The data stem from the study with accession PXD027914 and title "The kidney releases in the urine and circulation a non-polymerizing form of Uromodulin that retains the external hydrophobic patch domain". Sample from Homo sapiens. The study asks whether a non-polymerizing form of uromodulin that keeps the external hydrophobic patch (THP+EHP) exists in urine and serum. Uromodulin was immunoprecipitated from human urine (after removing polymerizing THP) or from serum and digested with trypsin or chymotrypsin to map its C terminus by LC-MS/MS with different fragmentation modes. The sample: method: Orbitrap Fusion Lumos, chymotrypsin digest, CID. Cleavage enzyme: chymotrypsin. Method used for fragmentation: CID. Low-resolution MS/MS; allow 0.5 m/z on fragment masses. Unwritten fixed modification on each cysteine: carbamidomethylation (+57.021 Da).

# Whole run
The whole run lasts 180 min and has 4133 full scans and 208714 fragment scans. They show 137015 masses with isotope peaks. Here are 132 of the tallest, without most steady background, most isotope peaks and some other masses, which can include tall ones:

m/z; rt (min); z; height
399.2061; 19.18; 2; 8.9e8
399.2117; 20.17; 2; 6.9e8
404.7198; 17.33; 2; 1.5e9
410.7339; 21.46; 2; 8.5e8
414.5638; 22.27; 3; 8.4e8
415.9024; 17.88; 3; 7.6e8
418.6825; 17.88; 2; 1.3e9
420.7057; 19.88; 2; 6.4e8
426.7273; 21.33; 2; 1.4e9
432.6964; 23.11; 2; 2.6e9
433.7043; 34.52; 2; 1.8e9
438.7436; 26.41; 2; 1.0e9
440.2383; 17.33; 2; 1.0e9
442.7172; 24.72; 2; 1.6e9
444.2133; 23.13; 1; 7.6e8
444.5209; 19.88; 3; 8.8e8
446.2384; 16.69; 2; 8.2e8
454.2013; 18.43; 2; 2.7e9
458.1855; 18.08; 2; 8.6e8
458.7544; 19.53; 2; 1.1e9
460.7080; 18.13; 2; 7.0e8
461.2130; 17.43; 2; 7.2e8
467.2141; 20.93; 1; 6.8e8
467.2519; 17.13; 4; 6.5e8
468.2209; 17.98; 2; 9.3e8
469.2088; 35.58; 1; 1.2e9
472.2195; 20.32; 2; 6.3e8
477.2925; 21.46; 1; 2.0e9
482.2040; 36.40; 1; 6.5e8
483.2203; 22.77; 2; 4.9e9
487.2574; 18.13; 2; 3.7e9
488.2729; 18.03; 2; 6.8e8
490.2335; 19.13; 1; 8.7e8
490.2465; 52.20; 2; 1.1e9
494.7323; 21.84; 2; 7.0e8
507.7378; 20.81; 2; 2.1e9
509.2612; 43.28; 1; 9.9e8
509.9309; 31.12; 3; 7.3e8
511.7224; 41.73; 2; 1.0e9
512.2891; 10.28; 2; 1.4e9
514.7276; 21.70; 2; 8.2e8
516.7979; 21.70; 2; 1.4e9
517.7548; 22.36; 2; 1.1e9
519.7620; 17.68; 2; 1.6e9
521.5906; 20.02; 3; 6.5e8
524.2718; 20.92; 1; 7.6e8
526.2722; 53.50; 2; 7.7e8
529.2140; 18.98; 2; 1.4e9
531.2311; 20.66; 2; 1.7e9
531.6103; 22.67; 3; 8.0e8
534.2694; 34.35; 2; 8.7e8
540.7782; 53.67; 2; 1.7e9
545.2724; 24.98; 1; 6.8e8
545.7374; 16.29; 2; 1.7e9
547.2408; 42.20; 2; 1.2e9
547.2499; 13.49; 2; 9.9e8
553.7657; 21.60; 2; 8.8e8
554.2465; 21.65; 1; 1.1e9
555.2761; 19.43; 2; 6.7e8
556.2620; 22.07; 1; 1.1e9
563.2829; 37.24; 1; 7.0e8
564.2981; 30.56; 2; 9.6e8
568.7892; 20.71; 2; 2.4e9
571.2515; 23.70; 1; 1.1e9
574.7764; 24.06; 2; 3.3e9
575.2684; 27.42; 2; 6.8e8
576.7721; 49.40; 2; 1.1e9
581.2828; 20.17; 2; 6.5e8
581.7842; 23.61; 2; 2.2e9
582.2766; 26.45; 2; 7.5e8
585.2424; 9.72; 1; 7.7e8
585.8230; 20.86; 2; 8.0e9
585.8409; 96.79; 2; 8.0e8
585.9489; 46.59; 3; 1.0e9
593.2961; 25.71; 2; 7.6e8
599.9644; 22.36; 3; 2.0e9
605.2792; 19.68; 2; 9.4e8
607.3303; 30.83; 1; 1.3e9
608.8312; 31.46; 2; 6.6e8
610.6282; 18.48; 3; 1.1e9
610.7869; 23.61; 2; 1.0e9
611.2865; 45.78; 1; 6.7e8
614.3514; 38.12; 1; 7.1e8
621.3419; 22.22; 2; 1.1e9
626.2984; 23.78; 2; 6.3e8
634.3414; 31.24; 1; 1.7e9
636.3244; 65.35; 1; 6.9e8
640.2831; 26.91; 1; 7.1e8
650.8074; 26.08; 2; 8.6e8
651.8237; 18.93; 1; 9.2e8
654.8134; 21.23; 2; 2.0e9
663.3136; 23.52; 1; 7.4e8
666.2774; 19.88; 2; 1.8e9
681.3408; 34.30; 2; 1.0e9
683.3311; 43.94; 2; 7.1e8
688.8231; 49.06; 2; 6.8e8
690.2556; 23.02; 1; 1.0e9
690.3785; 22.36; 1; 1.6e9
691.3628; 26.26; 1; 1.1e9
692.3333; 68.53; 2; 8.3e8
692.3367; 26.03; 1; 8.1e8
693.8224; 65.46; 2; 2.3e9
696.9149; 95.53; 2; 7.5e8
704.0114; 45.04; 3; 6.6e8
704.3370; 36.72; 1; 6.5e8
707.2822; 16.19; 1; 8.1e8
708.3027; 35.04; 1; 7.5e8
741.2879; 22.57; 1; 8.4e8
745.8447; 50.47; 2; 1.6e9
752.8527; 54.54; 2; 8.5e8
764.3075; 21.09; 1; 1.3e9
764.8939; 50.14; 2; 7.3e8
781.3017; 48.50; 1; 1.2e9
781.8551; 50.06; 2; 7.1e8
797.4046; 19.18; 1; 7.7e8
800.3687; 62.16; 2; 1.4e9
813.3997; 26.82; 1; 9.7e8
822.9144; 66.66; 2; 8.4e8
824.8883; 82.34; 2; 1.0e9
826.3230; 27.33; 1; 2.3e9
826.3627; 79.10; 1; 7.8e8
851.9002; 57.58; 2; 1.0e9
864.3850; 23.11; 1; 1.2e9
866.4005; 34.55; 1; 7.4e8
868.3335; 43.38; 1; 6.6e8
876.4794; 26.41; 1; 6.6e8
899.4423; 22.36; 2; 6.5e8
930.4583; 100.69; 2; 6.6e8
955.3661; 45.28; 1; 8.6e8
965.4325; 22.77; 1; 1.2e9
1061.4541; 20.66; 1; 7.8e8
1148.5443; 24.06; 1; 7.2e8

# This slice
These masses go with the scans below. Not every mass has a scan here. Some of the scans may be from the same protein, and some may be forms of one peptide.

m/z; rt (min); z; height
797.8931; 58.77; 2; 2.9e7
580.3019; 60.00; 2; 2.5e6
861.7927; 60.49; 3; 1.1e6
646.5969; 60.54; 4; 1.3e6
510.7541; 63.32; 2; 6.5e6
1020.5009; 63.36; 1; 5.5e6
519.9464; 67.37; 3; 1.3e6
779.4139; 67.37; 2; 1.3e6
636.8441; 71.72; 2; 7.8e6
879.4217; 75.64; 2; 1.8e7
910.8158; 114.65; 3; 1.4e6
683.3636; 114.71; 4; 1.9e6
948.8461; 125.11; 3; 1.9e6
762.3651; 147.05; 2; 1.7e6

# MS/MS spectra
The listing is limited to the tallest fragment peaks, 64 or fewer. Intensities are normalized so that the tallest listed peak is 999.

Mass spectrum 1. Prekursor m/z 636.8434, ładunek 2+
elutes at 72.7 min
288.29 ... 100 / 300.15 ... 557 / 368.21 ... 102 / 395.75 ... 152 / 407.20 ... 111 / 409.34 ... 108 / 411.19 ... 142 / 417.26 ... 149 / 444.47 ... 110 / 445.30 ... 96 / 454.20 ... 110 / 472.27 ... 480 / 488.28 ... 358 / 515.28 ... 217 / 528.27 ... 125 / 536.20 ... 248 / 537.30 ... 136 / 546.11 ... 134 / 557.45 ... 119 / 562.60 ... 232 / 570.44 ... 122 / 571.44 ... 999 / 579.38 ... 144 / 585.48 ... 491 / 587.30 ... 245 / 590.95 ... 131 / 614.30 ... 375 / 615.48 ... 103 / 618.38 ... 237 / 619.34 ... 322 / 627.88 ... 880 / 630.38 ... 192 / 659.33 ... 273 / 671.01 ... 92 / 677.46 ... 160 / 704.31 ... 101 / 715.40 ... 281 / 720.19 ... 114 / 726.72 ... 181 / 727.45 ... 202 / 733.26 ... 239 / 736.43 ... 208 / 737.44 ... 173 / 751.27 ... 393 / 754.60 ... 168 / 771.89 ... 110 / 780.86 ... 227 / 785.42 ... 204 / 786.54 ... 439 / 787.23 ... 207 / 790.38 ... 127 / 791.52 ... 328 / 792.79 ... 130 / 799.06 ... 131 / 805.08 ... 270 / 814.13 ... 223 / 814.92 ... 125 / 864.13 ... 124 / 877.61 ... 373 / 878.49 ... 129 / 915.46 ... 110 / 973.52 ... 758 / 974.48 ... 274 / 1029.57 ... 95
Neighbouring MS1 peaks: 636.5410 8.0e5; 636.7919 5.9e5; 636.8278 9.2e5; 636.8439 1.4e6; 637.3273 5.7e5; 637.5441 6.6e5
Assigned peaks: 288.29: y2+; 417.26: y3+; 488.28: y4+; 587.30: y5+; 715.40: y6+; 915.46: y8+; 785.42: b7+; 571.44: b10++ or y10-H2O++; 627.88: p-H2O++
Possible identities: {"LDESLQVAERL": 0.99}
From: Clusterin (CLU, P10909)

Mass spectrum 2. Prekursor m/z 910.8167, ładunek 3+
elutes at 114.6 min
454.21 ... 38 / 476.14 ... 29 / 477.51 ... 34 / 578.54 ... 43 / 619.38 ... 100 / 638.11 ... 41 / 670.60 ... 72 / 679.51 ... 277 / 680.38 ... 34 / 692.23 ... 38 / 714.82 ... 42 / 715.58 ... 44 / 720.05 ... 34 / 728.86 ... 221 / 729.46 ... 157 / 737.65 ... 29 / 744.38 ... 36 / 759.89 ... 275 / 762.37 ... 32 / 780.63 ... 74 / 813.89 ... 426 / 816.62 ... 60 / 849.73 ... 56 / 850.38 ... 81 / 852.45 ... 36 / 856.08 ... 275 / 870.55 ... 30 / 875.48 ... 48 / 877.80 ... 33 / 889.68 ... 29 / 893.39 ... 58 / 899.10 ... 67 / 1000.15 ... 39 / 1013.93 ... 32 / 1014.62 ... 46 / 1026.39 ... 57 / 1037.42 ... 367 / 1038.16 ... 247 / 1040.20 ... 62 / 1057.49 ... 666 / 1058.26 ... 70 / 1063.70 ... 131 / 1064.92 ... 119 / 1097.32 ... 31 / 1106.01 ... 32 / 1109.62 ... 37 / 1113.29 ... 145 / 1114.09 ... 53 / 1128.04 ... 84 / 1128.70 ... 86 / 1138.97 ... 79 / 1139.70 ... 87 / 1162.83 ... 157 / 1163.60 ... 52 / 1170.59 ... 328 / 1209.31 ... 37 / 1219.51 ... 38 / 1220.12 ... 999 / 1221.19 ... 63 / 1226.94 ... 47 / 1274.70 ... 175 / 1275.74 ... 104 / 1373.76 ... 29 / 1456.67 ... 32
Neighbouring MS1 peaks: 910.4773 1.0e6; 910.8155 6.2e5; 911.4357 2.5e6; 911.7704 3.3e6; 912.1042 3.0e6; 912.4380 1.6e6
Assigned peaks: 1274.70: y12+; 1373.76: y13+; 889.68: y17++; 715.58: b7+; 852.45: b8+; 679.51: b13++; 1456.67: b14+; 728.86: b14++; 899.10: b18++; 1013.93: b20++; 1063.70: b21++; 1113.29: b22++; 1162.83: b23++; 856.08: b25+++; 1128.04: y22-H2O++; 1275.74: y12+ isotope
Possible identities: {"RVTTVASHTSDSDVPSGVTEVVVKLF": 0.99}
From: Clusterin (CLU, P10909)

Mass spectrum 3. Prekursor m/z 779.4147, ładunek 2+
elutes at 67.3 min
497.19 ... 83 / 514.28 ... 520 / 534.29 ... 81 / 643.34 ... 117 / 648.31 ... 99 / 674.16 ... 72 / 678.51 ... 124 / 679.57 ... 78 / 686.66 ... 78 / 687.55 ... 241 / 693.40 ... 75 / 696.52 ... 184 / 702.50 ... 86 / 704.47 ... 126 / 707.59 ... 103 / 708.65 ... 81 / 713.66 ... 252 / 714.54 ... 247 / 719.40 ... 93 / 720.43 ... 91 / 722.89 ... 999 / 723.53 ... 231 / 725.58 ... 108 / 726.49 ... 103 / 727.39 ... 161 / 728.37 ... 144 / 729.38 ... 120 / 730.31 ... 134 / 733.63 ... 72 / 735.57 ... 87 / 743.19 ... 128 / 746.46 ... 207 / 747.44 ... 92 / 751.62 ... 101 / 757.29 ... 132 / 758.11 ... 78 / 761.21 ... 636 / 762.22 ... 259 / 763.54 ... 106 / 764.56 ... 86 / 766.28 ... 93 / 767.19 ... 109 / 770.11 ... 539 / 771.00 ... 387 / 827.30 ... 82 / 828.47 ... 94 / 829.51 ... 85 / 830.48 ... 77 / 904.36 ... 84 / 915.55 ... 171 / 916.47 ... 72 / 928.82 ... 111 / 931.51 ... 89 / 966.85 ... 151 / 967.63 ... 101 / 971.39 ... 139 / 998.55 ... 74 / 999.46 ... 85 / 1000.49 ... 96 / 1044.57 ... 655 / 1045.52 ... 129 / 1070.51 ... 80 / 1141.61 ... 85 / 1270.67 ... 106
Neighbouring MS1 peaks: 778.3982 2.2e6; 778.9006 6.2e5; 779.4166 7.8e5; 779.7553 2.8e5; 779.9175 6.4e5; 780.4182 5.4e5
Assigned peaks: 828.47: y7+; 915.55: y8+; 1044.57: y9+; 514.28: b4+; 643.34: b5+; 730.31: b6+; 971.39: b8+; 1070.51: b9+; 1141.61: b10+; 1270.67: b11+; 497.19: b4-NH3+; 770.11: p-H2O++; 916.47: y8+ isotope; 1045.52: y9+ isotope
Possible identities: {"RELDESLQVAERL": 0.99}
From: Clusterin (CLU, P10909)

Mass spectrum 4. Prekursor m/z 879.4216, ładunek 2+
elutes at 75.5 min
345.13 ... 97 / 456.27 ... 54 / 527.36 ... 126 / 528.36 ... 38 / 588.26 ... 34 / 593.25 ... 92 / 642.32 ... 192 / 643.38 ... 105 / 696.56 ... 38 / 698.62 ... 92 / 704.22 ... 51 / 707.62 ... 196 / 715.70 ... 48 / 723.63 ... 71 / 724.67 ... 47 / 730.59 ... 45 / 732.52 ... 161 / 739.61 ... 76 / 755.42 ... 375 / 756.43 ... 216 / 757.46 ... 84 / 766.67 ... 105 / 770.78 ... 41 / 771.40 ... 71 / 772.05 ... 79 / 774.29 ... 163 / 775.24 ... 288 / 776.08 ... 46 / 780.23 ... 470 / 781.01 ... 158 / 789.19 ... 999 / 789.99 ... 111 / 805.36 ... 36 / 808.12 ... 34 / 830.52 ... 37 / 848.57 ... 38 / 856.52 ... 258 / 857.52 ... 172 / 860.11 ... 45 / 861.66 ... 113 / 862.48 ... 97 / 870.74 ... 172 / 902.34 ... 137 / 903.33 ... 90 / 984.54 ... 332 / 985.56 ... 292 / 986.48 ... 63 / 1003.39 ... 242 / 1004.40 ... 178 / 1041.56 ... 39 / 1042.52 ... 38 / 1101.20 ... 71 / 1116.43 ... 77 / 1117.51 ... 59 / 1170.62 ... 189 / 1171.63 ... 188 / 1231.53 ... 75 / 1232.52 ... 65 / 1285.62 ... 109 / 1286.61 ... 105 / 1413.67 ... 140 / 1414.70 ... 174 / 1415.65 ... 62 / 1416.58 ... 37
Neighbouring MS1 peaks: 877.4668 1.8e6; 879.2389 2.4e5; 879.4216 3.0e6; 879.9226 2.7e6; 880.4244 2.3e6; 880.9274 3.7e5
Assigned peaks: 345.13: y2+; 588.26: y4+; 774.29: y6+; 902.34: y7+; 1003.39: y8+; 1116.43: y9+; 1231.53: y10+; 456.27: b4+; 527.36: b5+; 642.32: b6+; 755.42: b7+; 856.52: b8+; 984.54: b9+; 1041.56: b10+; 1170.62: b11+; 1285.62: b12+; 1413.67: b13+; 789.19: b14++; 870.74: p-H2O++; 528.36: b5+ isotope; 643.38: b6+ isotope; 756.43: b7+ isotope; 857.52: b8+ isotope; 903.33: y7+ isotope; 1004.40: y8+ isotope; 1117.51: y9+ isotope; 1232.52: y10+ isotope; 1286.61: b12+ isotope
Possible identities: {"VSRLAN[Deamidated]LTQGEDQYY": 0.98}
From: Clusterin (CLU, P10909)

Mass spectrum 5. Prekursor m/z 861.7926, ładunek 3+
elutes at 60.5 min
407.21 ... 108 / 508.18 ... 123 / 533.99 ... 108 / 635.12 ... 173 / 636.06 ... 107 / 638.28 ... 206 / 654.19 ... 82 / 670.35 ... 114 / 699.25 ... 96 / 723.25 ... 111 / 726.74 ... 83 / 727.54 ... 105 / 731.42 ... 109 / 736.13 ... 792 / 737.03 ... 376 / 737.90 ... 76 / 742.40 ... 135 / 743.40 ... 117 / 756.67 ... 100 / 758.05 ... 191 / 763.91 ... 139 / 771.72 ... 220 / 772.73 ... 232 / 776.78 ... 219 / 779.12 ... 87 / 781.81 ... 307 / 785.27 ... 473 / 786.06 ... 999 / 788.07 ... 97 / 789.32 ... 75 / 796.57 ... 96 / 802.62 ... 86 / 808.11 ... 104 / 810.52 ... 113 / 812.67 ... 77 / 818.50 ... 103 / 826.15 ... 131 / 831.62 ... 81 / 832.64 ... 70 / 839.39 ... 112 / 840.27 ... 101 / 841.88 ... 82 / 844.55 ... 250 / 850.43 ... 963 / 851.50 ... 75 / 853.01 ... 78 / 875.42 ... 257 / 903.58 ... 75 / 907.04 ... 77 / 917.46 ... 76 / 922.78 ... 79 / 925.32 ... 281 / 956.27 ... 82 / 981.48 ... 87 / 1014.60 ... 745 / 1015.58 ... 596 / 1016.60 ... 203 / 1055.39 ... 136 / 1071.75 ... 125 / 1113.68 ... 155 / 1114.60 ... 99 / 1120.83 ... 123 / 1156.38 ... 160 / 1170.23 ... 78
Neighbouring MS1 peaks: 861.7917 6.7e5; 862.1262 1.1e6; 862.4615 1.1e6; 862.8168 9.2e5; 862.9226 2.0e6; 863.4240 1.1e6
Assigned peaks: 917.46: y9+; 1014.60: y10+; 1113.68: y11+; 670.35: b6+; 533.99: b10++; 635.12: b12++; 736.13: b14++; 785.27: b15++; 812.67: y8-H2O+; 1015.58: y10+ isotope; 1114.60: y11+ isotope
Possible identities: {"LRVTTVASHTSDSDVPSGVTEVVVK": 0.90}
From: Clusterin (CLU, P10909)

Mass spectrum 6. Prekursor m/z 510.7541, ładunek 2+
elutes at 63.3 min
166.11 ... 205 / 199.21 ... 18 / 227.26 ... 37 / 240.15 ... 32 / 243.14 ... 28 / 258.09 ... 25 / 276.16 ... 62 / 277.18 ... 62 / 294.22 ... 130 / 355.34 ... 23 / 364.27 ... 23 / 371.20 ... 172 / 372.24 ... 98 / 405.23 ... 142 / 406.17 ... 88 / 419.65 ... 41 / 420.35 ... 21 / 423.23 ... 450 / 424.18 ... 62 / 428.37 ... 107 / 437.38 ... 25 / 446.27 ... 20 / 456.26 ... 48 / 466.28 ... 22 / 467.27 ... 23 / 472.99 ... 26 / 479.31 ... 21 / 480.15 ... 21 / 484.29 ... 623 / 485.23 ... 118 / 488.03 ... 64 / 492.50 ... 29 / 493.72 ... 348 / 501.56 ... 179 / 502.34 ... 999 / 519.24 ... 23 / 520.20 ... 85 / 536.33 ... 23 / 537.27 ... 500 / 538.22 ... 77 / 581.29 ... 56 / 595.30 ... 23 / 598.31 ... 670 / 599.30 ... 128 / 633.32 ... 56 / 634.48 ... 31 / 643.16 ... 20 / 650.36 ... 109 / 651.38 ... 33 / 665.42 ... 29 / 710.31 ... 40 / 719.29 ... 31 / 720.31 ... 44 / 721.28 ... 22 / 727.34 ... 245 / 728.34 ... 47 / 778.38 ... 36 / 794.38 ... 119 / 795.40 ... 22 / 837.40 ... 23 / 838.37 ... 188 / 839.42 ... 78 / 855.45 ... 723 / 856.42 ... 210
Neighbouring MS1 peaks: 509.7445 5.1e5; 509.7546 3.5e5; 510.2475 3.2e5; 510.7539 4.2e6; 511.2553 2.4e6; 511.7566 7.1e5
Assigned peaks: 166.11: y1+; 294.22: y2+; 423.23: y3+; 537.27: y4+; 650.36: y5+; 778.38: y6+; 243.14: b2+; 371.20: b3+; 484.29: b4+; 598.31: b5+; 727.34: b6+; 855.45: b7+; 276.16: y2-H2O+; 277.18: y2-NH3+; 405.23: y3-H2O+; 519.24: y4-H2O+; 520.20: y4-NH3+; 633.32: y5-NH3+; 466.28: b4-H2O+; 467.27: b4-NH3+; 581.29: b5-NH3+; 710.31: b6-NH3+; 837.40: b7-H2O+; 838.37: b7-NH3+; 456.26: a4+; 501.56: p-H2O++; 424.18: y3+ isotope; 485.23: b4+ isotope; 538.22: y4+ isotope; 599.30: b5+ isotope; 634.48: y5-NH3+ isotope; 651.38: y5+ isotope; 728.34: b6+ isotope; 839.42: b7-NH3+ isotope; 856.42: b7+ isotope
Possible identities: {"LEQLNEQF": 0.99}
From: Clusterin (CLU, P10909)

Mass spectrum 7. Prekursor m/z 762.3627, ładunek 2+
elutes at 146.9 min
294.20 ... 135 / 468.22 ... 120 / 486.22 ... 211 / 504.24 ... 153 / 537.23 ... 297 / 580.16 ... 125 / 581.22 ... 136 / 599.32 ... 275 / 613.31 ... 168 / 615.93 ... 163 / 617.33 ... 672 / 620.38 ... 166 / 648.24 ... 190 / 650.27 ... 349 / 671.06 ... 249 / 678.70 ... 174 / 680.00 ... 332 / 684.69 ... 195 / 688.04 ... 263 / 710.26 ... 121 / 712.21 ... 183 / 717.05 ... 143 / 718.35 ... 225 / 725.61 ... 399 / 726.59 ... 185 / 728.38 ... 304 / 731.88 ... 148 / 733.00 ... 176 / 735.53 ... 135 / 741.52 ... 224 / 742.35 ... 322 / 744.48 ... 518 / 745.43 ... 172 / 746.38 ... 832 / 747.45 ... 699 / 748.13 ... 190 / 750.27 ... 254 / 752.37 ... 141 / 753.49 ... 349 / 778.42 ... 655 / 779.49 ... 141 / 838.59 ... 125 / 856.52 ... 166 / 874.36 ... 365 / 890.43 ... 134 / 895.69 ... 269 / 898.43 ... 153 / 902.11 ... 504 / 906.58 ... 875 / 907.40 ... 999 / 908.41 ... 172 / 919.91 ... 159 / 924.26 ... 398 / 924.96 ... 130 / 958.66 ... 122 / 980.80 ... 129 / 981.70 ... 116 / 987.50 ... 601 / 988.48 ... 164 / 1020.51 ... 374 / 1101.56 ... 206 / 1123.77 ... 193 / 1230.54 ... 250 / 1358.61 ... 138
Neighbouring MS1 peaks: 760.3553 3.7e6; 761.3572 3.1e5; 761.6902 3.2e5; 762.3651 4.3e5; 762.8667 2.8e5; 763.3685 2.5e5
Compared with scan 6, this peptide measures about 503.22 Da heavier. Recurring here: that scan's y2+, y4+, y5+ and y6+. Moved by the same mass: scan 6's b2+ to 746.38 (b7+ here), b3+ to 874.36 (b8+ here), b4+ to 987.50 (b9+ here), b5+ to 1101.56 (b10+ here), b6+ to 1230.54 (b11+ here).
Assigned peaks: 294.20: y2+; 537.23: y4+; 650.27: y5+; 778.42: y6+; 907.40: y7+; 1020.51: y8+; 504.24: b5+; 617.33: b6+; 746.38: b7+; 874.36: b8+; 987.50: b9+; 1101.56: b10+; 1230.54: b11+; 1358.61: b12+; 890.43: y7-NH3+; 486.22: b5-H2O+; 599.32: b6-H2O+; 728.38: b7-H2O+; 718.35: a7+; 753.49: p-H2O++; 779.49: y6+ isotope; 908.41: y7+ isotope; 988.48: b9+ isotope
Possible identities: {"N[Deamidated]TSSLLEQLNEQF": 0.95}
From: Clusterin (CLU, P10909)

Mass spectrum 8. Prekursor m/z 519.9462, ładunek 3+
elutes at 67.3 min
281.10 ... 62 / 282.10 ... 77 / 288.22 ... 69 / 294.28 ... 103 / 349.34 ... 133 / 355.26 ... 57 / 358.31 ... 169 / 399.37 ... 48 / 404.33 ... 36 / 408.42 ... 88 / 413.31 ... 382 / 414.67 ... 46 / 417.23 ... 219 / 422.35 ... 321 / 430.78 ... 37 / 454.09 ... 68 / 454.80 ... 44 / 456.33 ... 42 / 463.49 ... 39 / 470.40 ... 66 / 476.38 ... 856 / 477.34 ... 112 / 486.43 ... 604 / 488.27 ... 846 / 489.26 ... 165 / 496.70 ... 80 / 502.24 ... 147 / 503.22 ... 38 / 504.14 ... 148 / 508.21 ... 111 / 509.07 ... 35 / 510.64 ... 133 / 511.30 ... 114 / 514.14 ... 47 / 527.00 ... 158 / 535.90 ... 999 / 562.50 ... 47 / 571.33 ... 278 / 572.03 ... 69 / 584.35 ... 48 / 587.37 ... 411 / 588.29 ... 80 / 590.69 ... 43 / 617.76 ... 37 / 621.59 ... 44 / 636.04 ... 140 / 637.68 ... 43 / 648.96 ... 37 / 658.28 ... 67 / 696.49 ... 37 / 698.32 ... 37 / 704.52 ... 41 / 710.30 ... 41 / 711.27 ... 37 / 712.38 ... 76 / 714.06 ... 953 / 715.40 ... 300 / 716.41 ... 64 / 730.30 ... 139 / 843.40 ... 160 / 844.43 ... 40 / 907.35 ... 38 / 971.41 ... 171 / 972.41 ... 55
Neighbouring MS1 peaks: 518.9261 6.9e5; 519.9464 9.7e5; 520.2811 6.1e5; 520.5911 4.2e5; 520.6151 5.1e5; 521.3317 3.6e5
Relative to scan 1, this peptide measures about 285.14 Da heavier. The peaks in common include scan 1's y2+, y3+, y4+, y5+ and y6+.
Assigned peaks: 288.22: y2+; 417.23: y3+; 488.27: y4+; 587.37: y5+; 294.28: y5++; 715.40: y6+; 358.31: y6++; 414.67: y7++; 730.30: b6+; 843.40: b7+; 422.35: b7++; 971.41: b8+; 486.43: b8++; 535.90: b9++; 636.04: b11++; 714.06: b12++; 476.38: b12+++; 698.32: y6-NH3+; 349.34: y6-H2O++; 413.31: b7-H2O++; 527.00: b9-H2O++; 571.33: b10++ or y10-H2O++; 489.26: y4+ isotope; 588.29: y5+ isotope; 716.41: y6+ isotope; 844.43: b7+ isotope; 972.41: b8+ isotope
Possible identities: {"RELDESLQVAERL": 0.99}
From: Clusterin (CLU, P10909)

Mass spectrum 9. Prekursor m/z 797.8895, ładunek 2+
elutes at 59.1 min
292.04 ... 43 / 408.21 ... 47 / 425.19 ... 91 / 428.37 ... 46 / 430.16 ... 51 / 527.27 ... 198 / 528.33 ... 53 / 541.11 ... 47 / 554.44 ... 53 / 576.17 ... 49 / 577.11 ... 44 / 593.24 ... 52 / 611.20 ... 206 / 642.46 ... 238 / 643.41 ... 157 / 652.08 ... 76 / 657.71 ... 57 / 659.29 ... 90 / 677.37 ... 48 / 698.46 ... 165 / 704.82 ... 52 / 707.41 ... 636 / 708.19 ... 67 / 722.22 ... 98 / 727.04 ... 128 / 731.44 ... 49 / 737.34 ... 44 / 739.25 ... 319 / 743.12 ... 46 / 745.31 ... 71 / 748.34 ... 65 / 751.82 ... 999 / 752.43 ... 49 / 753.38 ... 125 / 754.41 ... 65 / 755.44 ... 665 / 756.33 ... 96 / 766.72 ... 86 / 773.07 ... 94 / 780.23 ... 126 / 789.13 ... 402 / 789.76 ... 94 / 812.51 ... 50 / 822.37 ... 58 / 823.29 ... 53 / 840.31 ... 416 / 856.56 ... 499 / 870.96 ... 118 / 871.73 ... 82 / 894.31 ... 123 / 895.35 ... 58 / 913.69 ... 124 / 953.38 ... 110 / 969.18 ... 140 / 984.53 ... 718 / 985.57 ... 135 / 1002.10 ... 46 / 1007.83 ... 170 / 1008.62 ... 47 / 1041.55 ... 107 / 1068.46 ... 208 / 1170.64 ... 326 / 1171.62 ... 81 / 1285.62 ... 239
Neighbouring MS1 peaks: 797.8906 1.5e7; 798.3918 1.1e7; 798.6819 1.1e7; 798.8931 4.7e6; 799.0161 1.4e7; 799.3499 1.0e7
Against scan 4, the neutral mass is about 163.06 Da lighter. The peaks in common include scan 4's b5+, b6+, b7+, b8+, b9+, b10+, b11+ and b12+. Shifted by that mass, divided by the ion's charge: that scan's b14++ to 707.41 (b13++ here), y4+ to 425.19 (y3+ here), y6+ to 611.20 (y5+ here), y7+ to 739.25 (y6+ here), y8+ to 840.31 (y7+ here).
Assigned peaks: 425.19: y3+; 611.20: y5+; 739.25: y6+; 840.31: y7+; 953.38: y8+; 1068.46: y9+; 704.82: y12++; 748.34: y13++; 527.27: b5+; 642.46: b6+; 755.44: b7+; 856.56: b8+; 984.53: b9+; 1041.55: b10+; 1170.64: b11+; 1285.62: b12+; 707.41: b13++; 292.04: y2-H2O+; 408.21: y3-NH3+; 593.24: y5-H2O+; 722.22: y6-NH3+; 822.37: y7-H2O+; 737.34: b7-H2O+; 428.37: a4+; 789.13: p-H2O++; 528.33: b5+ isotope; 756.33: b7+ isotope; 985.57: b9+ isotope; 1171.62: b11+ isotope
Possible identities: {"VSRLAN[Deamidated]LTQGEDQY": 0.98}
From: Clusterin (CLU, P10909)

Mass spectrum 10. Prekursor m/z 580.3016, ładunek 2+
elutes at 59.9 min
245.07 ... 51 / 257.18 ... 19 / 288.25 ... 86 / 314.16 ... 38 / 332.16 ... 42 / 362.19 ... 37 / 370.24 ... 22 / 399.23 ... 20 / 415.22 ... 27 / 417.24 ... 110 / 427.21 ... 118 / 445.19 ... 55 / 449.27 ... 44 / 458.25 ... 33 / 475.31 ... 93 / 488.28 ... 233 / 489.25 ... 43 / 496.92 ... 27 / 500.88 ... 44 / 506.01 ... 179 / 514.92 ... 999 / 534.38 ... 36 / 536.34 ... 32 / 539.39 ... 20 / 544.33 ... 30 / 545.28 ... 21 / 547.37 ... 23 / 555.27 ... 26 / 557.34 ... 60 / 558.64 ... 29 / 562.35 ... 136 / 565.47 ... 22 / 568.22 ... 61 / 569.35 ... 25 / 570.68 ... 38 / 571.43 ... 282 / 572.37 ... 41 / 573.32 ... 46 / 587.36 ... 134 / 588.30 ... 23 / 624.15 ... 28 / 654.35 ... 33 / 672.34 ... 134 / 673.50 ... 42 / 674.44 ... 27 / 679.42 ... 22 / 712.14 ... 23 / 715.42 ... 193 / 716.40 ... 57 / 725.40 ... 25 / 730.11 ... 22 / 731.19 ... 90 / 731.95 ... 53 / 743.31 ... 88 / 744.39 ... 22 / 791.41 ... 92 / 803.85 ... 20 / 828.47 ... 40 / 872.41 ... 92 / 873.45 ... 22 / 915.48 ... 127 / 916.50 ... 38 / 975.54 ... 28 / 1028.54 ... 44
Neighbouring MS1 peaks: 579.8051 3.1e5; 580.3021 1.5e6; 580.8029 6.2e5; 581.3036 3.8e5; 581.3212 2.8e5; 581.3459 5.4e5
Relative to scan 1, the neutral mass is about 113.08 Da lighter. Recurring here: scan 1's y2+, y3+, y4+, y5+, y6+ and y8+. Shifted by that mass: scan 1's b7+ to 672.34 (b6+ here).
Assigned peaks: 288.25: y2+; 417.24: y3+; 488.28: y4+; 587.36: y5+; 715.42: y6+; 828.47: y7+; 915.48: y8+; 458.25: y8++; 245.07: b2+; 332.16: b3+; 445.19: b4+; 573.32: b5+; 672.34: b6+; 743.31: b7+; 872.41: b8+; 1028.54: b9+; 514.92: b9++; 399.23: y3-H2O+; 314.16: b3-H2O+; 427.21: b4-H2O+; 555.27: b5-H2O+; 654.35: b6-H2O+; 725.40: b7-H2O+; 571.43: p-H2O++; 489.25: y4+ isotope; 588.30: y5+ isotope; 673.50: b6+ isotope; 716.40: y6+ isotope; 744.39: b7+ isotope; 873.45: b8+ isotope; 916.50: y8+ isotope
Possible identities: {"DESLQVAERL": 0.99}
From: Clusterin (CLU, P10909)

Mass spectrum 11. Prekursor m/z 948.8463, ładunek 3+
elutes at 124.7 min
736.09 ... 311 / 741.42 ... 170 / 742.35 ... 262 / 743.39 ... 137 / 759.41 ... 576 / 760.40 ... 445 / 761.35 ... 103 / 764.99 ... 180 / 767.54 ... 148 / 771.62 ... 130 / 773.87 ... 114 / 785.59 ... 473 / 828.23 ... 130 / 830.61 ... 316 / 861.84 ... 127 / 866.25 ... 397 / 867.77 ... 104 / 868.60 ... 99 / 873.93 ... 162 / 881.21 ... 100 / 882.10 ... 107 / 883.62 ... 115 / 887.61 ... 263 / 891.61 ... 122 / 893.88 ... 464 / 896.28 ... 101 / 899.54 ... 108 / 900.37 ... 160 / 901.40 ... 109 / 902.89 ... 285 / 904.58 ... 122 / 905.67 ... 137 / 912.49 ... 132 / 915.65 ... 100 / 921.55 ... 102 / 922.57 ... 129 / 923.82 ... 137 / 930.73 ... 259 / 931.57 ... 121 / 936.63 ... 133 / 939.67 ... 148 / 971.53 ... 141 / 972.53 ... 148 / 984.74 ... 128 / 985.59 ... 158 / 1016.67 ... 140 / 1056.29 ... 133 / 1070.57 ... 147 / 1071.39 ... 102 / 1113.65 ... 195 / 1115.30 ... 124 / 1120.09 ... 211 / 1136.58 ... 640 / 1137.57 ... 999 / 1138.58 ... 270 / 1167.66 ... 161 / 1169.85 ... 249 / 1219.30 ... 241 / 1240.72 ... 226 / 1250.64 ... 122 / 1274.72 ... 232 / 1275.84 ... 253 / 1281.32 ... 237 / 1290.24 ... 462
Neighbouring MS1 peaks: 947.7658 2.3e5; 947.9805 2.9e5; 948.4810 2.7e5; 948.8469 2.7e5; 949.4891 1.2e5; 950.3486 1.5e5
Assigned peaks: 1274.72: y12+; 1137.57: y22++; 741.42: b7+; 736.09: b14++; 785.59: b15++; 1070.57: b21++; 1120.09: b22++; 1169.85: b23++; 1219.30: b24++; 893.88: b26+++; 1250.64: b12-H2O+
Possible identities: {"LRVTTVASHTSDSDVPSGVTEVVVKLF at M+1": 0.85, "something else": 0.15}
From: Clusterin (CLU, P10909)

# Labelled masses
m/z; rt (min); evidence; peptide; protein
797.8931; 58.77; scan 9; VSRLAN[Deamidated]LTQGEDQY; CLU
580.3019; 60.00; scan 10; DESLQVAERL; CLU
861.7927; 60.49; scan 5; LRVTTVASHTSDSDVPSGVTEVVVK; CLU
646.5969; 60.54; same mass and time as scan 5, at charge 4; LRVTTVASHTSDSDVPSGVTEVVVK; CLU
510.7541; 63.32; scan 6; LEQLNEQF; CLU
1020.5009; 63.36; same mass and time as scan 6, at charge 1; LEQLNEQF; CLU
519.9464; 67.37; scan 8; RELDESLQVAERL; CLU
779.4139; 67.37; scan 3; RELDESLQVAERL; CLU
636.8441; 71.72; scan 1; LDESLQVAERL; CLU
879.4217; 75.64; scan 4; VSRLAN[Deamidated]LTQGEDQYY; CLU
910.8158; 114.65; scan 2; RVTTVASHTSDSDVPSGVTEVVVKLF; CLU
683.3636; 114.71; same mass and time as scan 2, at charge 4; RVTTVASHTSDSDVPSGVTEVVVKLF; CLU
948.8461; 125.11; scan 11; LRVTTVASHTSDSDVPSGVTEVVVKLF at M+1; CLU
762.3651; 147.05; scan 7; N[Deamidated]TSSLLEQLNEQF; CLU

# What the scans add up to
- Scans 1, 2, 3, 4, 5, 6, 7, 8, 9, 10 and 11: 10 peptides of Clusterin (CLU, P10909). These scans cover residues 325-337, 354-366 and 369-410 of its 449 residues.